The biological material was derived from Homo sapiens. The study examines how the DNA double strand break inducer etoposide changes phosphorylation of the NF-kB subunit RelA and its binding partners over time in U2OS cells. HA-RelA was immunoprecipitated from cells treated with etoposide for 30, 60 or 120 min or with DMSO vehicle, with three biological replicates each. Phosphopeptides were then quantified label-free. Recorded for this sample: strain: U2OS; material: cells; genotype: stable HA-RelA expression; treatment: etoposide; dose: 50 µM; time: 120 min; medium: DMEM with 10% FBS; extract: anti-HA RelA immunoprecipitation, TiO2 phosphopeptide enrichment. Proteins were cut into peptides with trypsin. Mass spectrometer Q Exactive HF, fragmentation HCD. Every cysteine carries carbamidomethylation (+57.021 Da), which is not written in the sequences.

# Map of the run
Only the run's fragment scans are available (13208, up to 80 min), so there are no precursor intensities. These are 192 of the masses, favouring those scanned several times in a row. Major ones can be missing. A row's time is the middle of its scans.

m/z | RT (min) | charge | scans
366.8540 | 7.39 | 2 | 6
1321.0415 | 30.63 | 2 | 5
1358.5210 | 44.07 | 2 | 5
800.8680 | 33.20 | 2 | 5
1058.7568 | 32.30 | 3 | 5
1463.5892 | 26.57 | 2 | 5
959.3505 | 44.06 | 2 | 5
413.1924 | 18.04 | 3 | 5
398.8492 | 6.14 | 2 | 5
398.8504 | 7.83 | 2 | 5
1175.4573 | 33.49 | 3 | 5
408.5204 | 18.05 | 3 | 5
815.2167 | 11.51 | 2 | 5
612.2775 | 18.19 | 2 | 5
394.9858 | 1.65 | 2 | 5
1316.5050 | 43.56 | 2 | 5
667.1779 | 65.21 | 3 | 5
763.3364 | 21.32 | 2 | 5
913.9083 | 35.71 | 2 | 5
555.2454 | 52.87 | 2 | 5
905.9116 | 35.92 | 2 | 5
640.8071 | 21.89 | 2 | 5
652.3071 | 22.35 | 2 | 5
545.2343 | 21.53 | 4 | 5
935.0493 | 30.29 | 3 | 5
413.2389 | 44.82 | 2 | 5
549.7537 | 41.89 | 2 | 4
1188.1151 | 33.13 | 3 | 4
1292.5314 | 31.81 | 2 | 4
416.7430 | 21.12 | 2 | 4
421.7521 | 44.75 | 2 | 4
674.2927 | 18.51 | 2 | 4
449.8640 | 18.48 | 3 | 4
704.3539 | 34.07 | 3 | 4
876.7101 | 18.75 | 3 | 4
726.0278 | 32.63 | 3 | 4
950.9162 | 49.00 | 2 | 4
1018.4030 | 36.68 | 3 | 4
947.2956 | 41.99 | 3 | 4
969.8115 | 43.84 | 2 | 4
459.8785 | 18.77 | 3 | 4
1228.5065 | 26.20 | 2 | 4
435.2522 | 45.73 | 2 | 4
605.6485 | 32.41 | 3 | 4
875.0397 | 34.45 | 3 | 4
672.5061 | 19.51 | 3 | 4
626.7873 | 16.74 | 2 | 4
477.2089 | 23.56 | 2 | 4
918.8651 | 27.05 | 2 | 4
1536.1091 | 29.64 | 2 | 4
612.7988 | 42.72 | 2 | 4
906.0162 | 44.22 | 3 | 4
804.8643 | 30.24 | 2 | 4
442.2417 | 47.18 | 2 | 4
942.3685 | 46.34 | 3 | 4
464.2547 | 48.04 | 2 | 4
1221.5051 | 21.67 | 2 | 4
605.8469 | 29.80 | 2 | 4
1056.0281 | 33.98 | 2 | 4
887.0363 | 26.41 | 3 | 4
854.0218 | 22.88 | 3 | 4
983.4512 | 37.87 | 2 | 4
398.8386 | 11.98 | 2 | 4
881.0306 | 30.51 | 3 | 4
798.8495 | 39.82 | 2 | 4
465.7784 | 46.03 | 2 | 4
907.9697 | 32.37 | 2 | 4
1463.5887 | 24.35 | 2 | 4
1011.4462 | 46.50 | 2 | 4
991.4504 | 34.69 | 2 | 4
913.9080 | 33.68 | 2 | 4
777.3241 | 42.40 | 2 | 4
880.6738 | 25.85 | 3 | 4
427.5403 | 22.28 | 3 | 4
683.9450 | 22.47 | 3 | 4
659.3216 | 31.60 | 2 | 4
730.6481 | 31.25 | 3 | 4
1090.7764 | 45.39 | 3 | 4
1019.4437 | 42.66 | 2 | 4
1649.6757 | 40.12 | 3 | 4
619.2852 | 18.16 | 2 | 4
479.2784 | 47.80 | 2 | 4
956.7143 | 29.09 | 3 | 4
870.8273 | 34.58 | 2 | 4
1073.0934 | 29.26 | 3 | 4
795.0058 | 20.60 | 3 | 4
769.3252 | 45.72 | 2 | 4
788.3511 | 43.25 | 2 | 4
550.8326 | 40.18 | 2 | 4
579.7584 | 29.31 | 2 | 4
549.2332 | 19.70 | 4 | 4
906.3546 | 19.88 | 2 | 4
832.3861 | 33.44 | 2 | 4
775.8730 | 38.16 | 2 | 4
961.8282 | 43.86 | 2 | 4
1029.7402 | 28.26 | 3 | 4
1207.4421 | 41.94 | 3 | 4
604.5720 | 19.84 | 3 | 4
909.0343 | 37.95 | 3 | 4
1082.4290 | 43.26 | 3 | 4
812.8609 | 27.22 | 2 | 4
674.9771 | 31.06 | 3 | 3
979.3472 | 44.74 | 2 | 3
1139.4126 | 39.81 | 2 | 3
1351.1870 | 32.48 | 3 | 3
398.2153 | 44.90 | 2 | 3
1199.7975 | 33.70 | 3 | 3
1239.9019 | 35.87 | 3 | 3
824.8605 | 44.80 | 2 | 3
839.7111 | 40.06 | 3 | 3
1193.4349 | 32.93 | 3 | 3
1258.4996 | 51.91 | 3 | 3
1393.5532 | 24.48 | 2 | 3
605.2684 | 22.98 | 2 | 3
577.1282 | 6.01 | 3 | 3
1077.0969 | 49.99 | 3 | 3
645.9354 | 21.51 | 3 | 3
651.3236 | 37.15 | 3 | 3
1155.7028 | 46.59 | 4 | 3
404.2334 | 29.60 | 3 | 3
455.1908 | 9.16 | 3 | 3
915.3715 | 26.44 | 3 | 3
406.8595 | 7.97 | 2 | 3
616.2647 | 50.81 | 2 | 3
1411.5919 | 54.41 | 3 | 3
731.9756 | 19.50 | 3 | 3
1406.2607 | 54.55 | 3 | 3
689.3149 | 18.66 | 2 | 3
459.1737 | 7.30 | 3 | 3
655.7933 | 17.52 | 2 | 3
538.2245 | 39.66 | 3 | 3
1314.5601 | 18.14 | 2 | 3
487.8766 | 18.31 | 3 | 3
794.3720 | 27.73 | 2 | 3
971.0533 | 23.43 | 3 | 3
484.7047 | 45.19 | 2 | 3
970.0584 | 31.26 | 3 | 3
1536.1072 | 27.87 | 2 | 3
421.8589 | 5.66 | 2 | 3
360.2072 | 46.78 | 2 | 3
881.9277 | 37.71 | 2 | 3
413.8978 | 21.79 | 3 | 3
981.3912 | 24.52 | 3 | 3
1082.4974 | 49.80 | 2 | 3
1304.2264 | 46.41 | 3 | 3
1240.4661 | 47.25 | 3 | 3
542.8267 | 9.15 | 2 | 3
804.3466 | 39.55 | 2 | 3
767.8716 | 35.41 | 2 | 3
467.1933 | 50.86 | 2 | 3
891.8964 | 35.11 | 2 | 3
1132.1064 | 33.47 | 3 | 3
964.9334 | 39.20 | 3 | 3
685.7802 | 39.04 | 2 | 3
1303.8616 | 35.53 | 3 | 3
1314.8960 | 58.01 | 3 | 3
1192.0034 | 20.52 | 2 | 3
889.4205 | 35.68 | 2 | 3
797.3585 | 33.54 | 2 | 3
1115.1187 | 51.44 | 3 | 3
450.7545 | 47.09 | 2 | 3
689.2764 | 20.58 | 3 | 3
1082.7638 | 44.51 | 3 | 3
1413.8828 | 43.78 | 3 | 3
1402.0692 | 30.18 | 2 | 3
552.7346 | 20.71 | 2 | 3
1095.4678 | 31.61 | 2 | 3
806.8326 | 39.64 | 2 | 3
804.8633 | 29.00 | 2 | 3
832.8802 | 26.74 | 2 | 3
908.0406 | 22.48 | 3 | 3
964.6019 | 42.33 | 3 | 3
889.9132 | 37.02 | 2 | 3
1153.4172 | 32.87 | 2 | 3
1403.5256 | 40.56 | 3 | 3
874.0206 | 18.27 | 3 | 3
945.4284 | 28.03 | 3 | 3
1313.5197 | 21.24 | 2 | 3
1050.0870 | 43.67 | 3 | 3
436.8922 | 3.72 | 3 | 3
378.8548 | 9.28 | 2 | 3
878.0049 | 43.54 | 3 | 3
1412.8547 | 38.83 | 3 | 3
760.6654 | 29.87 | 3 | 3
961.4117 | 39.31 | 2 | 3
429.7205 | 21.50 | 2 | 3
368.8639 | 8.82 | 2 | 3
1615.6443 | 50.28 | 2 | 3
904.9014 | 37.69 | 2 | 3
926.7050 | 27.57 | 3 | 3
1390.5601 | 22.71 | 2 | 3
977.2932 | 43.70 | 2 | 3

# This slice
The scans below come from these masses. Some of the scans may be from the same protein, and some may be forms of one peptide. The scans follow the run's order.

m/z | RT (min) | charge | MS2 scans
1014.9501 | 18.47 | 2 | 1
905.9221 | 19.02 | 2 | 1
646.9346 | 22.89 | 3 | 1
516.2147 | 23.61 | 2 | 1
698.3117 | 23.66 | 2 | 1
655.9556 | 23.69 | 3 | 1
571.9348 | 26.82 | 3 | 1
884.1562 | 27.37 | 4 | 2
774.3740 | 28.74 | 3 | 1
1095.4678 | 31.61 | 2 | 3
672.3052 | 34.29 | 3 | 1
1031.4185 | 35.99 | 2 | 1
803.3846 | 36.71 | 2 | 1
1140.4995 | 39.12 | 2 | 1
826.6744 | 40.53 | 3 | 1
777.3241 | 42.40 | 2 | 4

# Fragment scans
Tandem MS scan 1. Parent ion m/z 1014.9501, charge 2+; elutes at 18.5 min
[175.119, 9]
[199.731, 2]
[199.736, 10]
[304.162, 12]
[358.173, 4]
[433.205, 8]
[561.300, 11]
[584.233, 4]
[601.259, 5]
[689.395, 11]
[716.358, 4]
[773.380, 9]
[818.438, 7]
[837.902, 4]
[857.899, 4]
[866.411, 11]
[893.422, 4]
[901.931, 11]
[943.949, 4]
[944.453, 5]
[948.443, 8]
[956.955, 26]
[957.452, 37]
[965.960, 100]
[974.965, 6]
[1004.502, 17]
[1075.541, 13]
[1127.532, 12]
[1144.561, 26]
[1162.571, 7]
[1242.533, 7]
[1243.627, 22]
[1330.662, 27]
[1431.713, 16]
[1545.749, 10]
Shortlist: {"GAAGENTSVS[+79.9663]AGEEKKEER": "more likely than not", "GAAGENTS[+79.9663]VSAGEEKKEER": "less likely"}
Same sequence; the site is what is uncertain.
Assignments, taking the likeliest candidate: 175.119 y1+, 304.162 y2+, 433.205 y3+, 561.300 y4+, 584.233 b7-NH3+, 601.259 b7+, 689.395 y5+, 716.358 y13-H3PO4++, 773.380 y14-H3PO4++, 818.438 y6+, 837.902 y15-H3PO4++, 866.411 y16-H3PO4++, 901.931 y17-H3PO4++, 965.960 parent-H3PO4++, 1004.502 y8+, 1075.541 y9+, 1144.561 y10-H3PO4+, 1242.533 y10+, 1243.627 y11-H3PO4+, 1330.662 y12-H3PO4+, 1431.713 y13-H3PO4+, 1545.749 y14-H3PO4+

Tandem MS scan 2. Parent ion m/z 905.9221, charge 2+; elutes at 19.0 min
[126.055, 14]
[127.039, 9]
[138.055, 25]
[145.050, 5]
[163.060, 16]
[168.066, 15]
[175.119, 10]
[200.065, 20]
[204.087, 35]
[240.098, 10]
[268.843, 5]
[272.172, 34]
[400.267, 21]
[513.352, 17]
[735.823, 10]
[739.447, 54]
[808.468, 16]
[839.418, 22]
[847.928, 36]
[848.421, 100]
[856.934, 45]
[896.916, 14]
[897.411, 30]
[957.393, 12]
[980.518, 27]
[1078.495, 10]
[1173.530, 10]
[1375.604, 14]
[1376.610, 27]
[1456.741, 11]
Shortlist: {"QQSSSSKGDS[+79.9663]PELKPR": "almost certain"}
Assignments: 175.119 y1+, 240.098 b2-NH3+, 272.172 y2+, 400.267 y3+, 513.352 y4+, 739.447 y6+, 808.468 y7-H3PO4+, 856.934 parent-H3PO4++, 896.916 parent-H2O++, 897.411 parent-NH3++, 980.518 y9-H3PO4+, 1078.495 y9+, 1456.741 y14-H3PO4+

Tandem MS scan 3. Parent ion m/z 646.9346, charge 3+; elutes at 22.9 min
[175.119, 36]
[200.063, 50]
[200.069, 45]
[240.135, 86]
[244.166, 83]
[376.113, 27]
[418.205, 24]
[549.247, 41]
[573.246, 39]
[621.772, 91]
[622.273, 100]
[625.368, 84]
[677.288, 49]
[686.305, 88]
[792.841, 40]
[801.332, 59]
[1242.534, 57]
Shortlist: {"EKS[+79.9663]GSQPACLDHMQDR": "more likely than not", "EKSGS[+79.9663]QPACLDHMQDR": "less likely"}
Same sequence; the site is what is uncertain.
Assignments, taking the likeliest candidate: 175.119 y1+, 240.135 b2-H2O+, 418.205 y3+, 549.247 y4+, 573.246 y9++, 621.772 y10++, 622.273 y10++ iso1, 677.288 y11-NH3++, 686.305 y5+, 801.332 y6+, 1242.534 y10+

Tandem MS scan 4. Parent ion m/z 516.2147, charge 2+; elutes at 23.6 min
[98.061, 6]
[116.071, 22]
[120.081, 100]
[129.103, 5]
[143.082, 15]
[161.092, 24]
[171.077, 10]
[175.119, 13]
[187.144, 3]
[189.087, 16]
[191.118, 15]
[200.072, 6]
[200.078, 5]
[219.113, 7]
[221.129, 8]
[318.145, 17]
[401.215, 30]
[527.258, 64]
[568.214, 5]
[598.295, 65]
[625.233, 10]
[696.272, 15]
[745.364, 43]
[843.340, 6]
Shortlist: {"STFAGS[+79.9663]PER": "almost certain"}
Assignments: 120.081 imm F, 161.092 a2+, 171.077 b2-H2O+, 175.119 y1+, 189.087 b2+, 191.118 internal-FA-CO, 219.113 internal-FA, 318.145 b3-H2O+, 401.215 y3+, 527.258 y5-H3PO4+, 568.214 y4+, 598.295 y6-H3PO4+, 625.233 y5+, 696.272 y6+, 745.364 y7-H3PO4+, 843.340 y7+

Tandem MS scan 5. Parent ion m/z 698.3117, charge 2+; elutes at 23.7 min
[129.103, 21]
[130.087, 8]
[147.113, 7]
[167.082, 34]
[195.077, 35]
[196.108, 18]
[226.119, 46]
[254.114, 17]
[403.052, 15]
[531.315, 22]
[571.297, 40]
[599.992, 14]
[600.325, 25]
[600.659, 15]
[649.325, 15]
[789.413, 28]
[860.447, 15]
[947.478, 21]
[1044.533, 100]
Shortlist: {"SS[+79.9663]PPSAGNSPSSLK": "highly likely", "S[+79.9663]SPPSAGNSPSSLK": "less likely"}
Same sequence; the site is what is uncertain.
Assignments, taking the likeliest candidate: 129.103 y1-H2O+, 130.087 y1-NH3+, 147.113 y1+, 254.114 b3-H3PO4+, 531.315 y5+, 571.297 y12++, 649.325 parent-H3PO4++, 789.413 y8+, 860.447 y9+, 947.478 y10+, 1044.533 y11+

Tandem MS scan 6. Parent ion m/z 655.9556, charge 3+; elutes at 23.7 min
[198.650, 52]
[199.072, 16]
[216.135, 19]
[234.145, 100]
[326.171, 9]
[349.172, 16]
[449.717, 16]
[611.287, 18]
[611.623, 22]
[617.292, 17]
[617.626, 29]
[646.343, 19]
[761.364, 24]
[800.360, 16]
Shortlist: {"ESLKDSSS[+79.9663]PGHDSPLDSK": "about even", "ES[+79.9663]LKDSSSPGHDSPLDSK": "less likely", "ESLKDS[+79.9663]SSPGHDSPLDSK": "less likely", "ESLKDSS[+79.9663]SPGHDSPLDSK": "less likely"}
Same sequence; the site is what is uncertain.
Assignments, taking the likeliest candidate: 199.072 b2-H2O+, 216.135 y2-H2O+, 234.145 y2+, 326.171 internal-PLD, 349.172 y3+, 449.717 y8++, 646.343 y6+, 761.364 y7+

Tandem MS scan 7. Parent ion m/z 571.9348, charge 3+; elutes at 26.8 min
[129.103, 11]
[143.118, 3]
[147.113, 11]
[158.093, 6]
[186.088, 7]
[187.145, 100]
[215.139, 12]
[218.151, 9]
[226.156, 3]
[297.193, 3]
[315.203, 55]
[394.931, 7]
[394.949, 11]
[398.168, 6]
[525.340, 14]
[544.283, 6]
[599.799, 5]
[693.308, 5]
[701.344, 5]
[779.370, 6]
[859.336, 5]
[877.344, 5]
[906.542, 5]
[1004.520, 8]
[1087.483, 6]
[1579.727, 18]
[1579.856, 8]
Shortlist: {"TLNAET[+79.9663]PKSS[+79.9663]PLPAK": "more likely than not", "TLNAET[+79.9663]PKS[+79.9663]SPLPAK": "less likely"}
Same sequence; the site is what is uncertain.
Assignments, taking the likeliest candidate: 129.103 y1-H2O+, 147.113 y1+, 158.093 internal-NA-CO, 186.088 internal-NA, 187.145 a2+, 215.139 b2+, 218.151 y2+, 226.156 internal-PK, 297.193 y3-H2O+, 315.203 y3+, 525.340 y5+, 544.283 y10-H3PO4++, 693.308 y12++, 701.344 y13-H3PO4++, 779.370 y7+, 906.542 y9-H3PO4+, 1004.520 y9+

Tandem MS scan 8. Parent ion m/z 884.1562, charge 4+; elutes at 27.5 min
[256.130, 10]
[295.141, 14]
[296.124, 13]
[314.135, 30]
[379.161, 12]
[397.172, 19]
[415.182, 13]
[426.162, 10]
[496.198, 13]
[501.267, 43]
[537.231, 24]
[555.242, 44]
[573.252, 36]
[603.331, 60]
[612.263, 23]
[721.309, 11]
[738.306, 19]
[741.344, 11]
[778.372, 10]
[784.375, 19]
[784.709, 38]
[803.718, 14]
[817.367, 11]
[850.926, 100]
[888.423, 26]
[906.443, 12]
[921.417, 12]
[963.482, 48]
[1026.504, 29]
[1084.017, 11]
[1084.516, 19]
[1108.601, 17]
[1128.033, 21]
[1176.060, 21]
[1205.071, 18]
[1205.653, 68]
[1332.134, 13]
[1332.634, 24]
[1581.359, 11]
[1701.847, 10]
Shortlist: {"SLPESTSAPASGPSDGS[+79.9663]PQPCTHPPGPVKEPQEK": "highly likely"}
Assignments: 256.130 internal-SAP, 296.124 internal-PES-H2O, 314.135 internal-PES, 415.182 internal-PEST, 496.198 internal-PCTH, 501.267 y4+, 573.252 internal-PESTSA, 603.331 y11++, 721.309 internal-PQPCTH, 850.926 y15++, 906.443 y16-NH3++, 963.482 y17++, 1026.504 y19-H3PO4++, 1084.017 y20-H3PO4++, 1084.516 y20-H3PO4++ iso1, 1108.601 y10+, 1176.060 y22-H3PO4++, 1205.653 y11+, 1332.134 y26-H3PO4++, 1332.634 y26-H3PO4++ iso1

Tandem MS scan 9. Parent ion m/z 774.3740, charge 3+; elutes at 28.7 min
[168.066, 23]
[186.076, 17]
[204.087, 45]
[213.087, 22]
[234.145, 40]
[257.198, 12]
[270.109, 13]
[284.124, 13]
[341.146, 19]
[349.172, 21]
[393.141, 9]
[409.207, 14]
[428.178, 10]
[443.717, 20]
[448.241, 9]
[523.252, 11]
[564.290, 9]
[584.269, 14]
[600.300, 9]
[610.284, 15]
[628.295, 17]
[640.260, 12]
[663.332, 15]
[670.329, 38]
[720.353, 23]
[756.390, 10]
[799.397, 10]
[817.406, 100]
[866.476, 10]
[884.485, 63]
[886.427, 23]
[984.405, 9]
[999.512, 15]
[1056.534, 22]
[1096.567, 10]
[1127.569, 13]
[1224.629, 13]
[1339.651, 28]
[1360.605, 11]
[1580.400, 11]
Shortlist: {"KKPGDASSLPDAGLS[+79.9663]PGSQVDSK": "almost certain"}
Assignments: 213.087 internal-PD, 234.145 y2+, 257.198 b2+, 270.109 internal-PGD, 284.124 internal-PDA, 341.146 internal-PGDA, 349.172 y3+, 409.207 y8++, 428.178 internal-PGDAS, 443.717 y9-H3PO4++, 448.241 y4+, 564.290 y12-H3PO4++, 584.269 internal-PGSQVD, 663.332 y6+, 670.329 y14-H3PO4++, 720.353 y7+, 799.397 y8-H2O+, 817.406 y8+, 866.476 b9-H2O+, 884.485 b9+, 886.427 y9-H3PO4+, 984.405 y9+, 999.512 y10-H3PO4+, 1056.534 y11-H3PO4+, 1096.567 b11+, 1127.569 y12-H3PO4+, 1224.629 b13+, 1339.651 y14-H3PO4+

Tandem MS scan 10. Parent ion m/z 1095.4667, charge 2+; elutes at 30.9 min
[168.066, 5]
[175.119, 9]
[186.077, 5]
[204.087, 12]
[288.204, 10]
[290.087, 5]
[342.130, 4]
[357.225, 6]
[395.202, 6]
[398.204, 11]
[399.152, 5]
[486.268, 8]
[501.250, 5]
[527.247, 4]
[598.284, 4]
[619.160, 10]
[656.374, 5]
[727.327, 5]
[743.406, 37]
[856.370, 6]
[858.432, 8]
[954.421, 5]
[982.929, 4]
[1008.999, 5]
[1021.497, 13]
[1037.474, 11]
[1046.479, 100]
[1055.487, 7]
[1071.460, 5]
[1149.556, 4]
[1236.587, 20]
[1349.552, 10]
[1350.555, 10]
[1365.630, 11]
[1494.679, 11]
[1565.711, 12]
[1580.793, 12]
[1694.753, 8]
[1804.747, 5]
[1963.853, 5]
Shortlist: {"KGPDEAEESQYDSGIES[+79.9663]LR": "almost certain"}
Assignments: 175.119 y1+, 288.204 y2+, 342.130 internal-PDE, 357.225 y3-H3PO4+, 398.204 b4+, 399.152 internal-GPDE, 486.268 y4-H3PO4+, 527.247 b5+, 598.284 b6+, 656.374 y6-H3PO4+, 727.327 b7+, 743.406 y7-H3PO4+, 856.370 b8+, 858.432 y8-H3PO4+, 1021.497 y9-H3PO4+, 1046.479 parent-H3PO4++, 1071.460 b10+, 1149.556 y10-H3PO4+, 1236.587 y11-H3PO4+, 1349.552 b12+, 1350.555 b12+ iso1, 1365.630 y12-H3PO4+, 1494.679 y13-H3PO4+, 1565.711 y14-H3PO4+, 1694.753 y15-H3PO4+, 1804.747 b17-H3PO4+, 1963.853 y18-H3PO4+

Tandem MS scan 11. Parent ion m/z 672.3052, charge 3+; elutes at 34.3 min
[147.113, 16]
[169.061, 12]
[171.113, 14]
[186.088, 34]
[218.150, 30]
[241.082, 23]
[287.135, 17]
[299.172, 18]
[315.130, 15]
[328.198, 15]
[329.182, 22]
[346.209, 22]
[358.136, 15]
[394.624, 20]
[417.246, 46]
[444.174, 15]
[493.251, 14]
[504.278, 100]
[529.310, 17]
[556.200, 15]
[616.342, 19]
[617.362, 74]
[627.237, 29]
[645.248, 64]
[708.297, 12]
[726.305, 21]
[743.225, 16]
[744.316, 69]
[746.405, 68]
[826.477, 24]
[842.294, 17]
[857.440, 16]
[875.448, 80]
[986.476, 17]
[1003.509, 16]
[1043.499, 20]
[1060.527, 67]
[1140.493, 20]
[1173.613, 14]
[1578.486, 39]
Shortlist: {"S[+79.9663]NSSSEAVLGQEELSAQAK": "about even", "SNSS[+79.9663]SEAVLGQEELSAQAK": "less likely", "SNS[+79.9663]SSEAVLGQEELSAQAK": "less likely", "SNSSS[+79.9663]EAVLGQEELSAQAK": "less likely"}
Same sequence; the site is what is uncertain.
Assignments, taking the likeliest candidate: 147.113 y1+, 171.113 internal-AV, 186.088 internal-GQ, 218.150 y2+, 287.135 internal-SAQ, 299.172 internal-LGQ, 315.130 internal-GQE, 328.198 y3-H2O+, 329.182 y3-NH3+, 346.209 y3+, 358.136 b4-H3PO4+, 417.246 y4+, 444.174 internal-GQEE, 493.251 y9-H2O++, 504.278 y5+, 617.362 y6+, 645.248 b7-H3PO4+, 743.225 b7+, 744.316 b8-H3PO4+, 746.405 y7+, 842.294 b8+, 857.440 y8-H2O+, 875.448 y8+, 986.476 y9-NH3+, 1003.509 y9+, 1043.499 y10-NH3+, 1060.527 y10+, 1173.613 y11+

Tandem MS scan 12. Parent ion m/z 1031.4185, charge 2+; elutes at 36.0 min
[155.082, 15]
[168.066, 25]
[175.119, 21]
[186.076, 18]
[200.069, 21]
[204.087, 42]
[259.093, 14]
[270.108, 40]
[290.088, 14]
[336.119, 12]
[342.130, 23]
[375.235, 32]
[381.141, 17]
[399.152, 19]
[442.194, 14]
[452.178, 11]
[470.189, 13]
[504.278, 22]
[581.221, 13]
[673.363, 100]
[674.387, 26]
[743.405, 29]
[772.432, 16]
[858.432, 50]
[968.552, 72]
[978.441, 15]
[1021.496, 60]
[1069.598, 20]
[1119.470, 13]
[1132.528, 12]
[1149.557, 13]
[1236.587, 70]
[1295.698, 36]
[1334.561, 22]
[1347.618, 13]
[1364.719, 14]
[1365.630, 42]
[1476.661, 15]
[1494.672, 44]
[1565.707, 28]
Against scan 10, the neutral mass is about 128.10 Da lighter. Shared peaks include scan 10's y1+. Moved by the same mass: that scan's b4+ to 270.108 (b3+ here), b5+ to 399.152 (b4+ here), b6+ to 470.189 (b5+ here).
Shortlist: {"GPDEAEESQYDS[+79.9663]GIESLR": "almost certain"}
Assignments: 155.082 b2+, 175.119 y1+, 259.093 internal-EE, 270.108 b3+, 342.130 internal-PDE, 375.235 y3+, 381.141 b4-H2O+, 399.152 b4+, 442.194 a5+, 452.178 b5-H2O+, 470.189 b5+, 504.278 y4+, 581.221 b6-H2O+, 674.387 y6+, 743.405 y7-H3PO4+, 858.432 y8-H3PO4+, 1021.496 y9-H3PO4+, 1119.470 y9+, 1149.557 y10-H3PO4+, 1236.587 y11-H3PO4+, 1334.561 y11+, 1365.630 y12-H3PO4+, 1494.672 y13-H3PO4+, 1565.707 y14-H3PO4+

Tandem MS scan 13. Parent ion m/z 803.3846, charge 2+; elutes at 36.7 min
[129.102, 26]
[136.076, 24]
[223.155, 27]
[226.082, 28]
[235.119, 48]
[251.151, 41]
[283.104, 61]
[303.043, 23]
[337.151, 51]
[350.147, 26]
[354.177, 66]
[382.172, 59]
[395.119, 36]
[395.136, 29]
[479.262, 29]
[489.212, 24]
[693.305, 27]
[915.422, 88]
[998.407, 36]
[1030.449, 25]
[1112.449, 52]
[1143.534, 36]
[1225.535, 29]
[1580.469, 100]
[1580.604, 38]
Shortlist: {"DPHLLDPTVEY[+79.9663]VK": "highly likely"}
Assignments: 129.102 y1-H2O+, 136.076 imm Y, 350.147 b3+, 479.262 internal-HLLD, 489.212 y3+, 915.422 y7+, 1030.449 y8+, 1143.534 y9+

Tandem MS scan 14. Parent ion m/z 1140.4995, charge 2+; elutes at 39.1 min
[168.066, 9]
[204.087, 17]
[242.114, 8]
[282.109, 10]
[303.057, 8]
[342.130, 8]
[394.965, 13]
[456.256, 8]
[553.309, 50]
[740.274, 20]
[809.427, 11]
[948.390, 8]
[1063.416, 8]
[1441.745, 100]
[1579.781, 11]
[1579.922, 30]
Shortlist: {"DDS[+79.9663]PDEVPSTFTVQQPPPSR selected as M+1": "about even"}
Assignments: 342.130 internal-PDE, 456.256 y4+, 553.309 y5+, 740.274 b7-H3PO4+, 809.427 y7+, 1441.745 y13+

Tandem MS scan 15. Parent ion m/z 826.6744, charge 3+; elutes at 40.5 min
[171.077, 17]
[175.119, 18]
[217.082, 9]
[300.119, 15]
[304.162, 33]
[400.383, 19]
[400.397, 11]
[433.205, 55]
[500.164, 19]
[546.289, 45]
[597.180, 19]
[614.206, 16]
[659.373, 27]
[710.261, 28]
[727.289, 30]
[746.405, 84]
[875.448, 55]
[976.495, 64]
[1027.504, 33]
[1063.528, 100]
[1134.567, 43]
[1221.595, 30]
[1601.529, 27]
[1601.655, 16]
Shortlist: {"GS[+79.9663]DEENLDSETSASTESLLEER": "almost certain"}
Assignments: 175.119 y1+, 217.082 internal-SE, 304.162 y2+, 433.205 y3+, 500.164 b5-H3PO4+, 546.289 y4+, 614.206 b6-H3PO4+, 659.373 y5+, 727.289 b7-H3PO4+, 746.405 y6+, 875.448 y7+, 976.495 y8+, 1063.528 y9+, 1134.567 y10+, 1221.595 y11+

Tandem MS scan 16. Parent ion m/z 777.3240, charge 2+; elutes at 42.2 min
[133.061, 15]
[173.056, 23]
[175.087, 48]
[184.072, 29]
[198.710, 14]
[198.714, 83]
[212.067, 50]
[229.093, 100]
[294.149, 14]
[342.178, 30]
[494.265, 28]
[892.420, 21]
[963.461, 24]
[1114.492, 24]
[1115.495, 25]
Shortlist: {"NNLSAS[+79.9663]MFDLSM[+15.9949]K": "about even", "NNLS[+79.9663]ASMFDLSM[+15.9949]K": "less likely"}
Same sequence; the site is what is uncertain.
Assignments, taking the likeliest candidate: 212.067 b2-NH3+, 229.093 b2+, 294.149 y2+, 342.178 b3+, 494.265 y4+, 1114.492 y10-H3PO4+, 1115.495 y10-H3PO4+ iso1

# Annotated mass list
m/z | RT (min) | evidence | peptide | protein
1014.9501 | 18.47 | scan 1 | GAAGENTSVS[+79.9663]AGEEKKEER (site uncertain) | TSPYL5
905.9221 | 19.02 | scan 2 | QQSSSSKGDS[+79.9663]PELKPR | DAB2IP
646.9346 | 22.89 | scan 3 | EKS[+79.9663]GSQPACLDHMQDR (site uncertain) | BCAR3
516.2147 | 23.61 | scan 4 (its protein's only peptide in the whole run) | STFAGS[+79.9663]PER | CWF19L2 (rests on one peptide)
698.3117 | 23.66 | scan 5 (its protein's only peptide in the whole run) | SS[+79.9663]PPSAGNSPSSLK (site uncertain) | KLF3 (rests on one peptide)
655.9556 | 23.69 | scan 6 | ESLKDSSS[+79.9663]PGHDSPLDSK (site uncertain) | TICRR
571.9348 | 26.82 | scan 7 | TLNAET[+79.9663]PKSS[+79.9663]PLPAK (site uncertain) | MEPCE
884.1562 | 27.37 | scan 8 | SLPESTSAPASGPSDGS[+79.9663]PQPCTHPPGPVKEPQEK | NFKBIE
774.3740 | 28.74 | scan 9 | KKPGDASSLPDAGLS[+79.9663]PGSQVDSK | MYO9B
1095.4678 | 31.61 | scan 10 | KGPDEAEESQYDSGIES[+79.9663]LR | NFKBIE
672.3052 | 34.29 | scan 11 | S[+79.9663]NSSSEAVLGQEELSAQAK (site uncertain) | RAB11FIP5
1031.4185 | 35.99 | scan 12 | GPDEAEESQYDS[+79.9663]GIESLR | NFKBIE
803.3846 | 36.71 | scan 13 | DPHLLDPTVEY[+79.9663]VK | BCAR3
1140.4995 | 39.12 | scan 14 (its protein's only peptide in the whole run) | DDS[+79.9663]PDEVPSTFTVQQPPPSR selected as M+1 (uncertain) | ERCC6 (or a close relative), if the peptide is right (rests on one peptide)
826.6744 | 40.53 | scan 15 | GS[+79.9663]DEENLDSETSASTESLLEER | MYO9B
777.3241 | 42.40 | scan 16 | NNLSAS[+79.9663]MFDLSM[+15.9949]K (site uncertain) | RAB11FIP5

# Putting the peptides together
- Scans 3 and 13: 2 peptides of Breast cancer anti-estrogen resistance protein 3 (BCAR3, O75815). These scans cover residues 107-119 and 313-328 of its 825 residues.
- Scans 8, 10 and 12: 3 peptides of NF-kappa-B inhibitor epsilon (NFKBIE, O00221). These scans cover residues 145-163 and 167-200 of its 500 residues.
- Scans 9 and 15: 2 peptides of Unconventional myosin-IXb (MYO9B, Q13459). These scans cover residues 1391-1413 and 1991-2012 of its 2157 residues.
- Scans 11 and 16: 2 peptides of Rab11 family-interacting protein 5 (RAB11FIP5, Q9BXF6). These scans cover residues 171-183 and 393-411 of its 653 residues.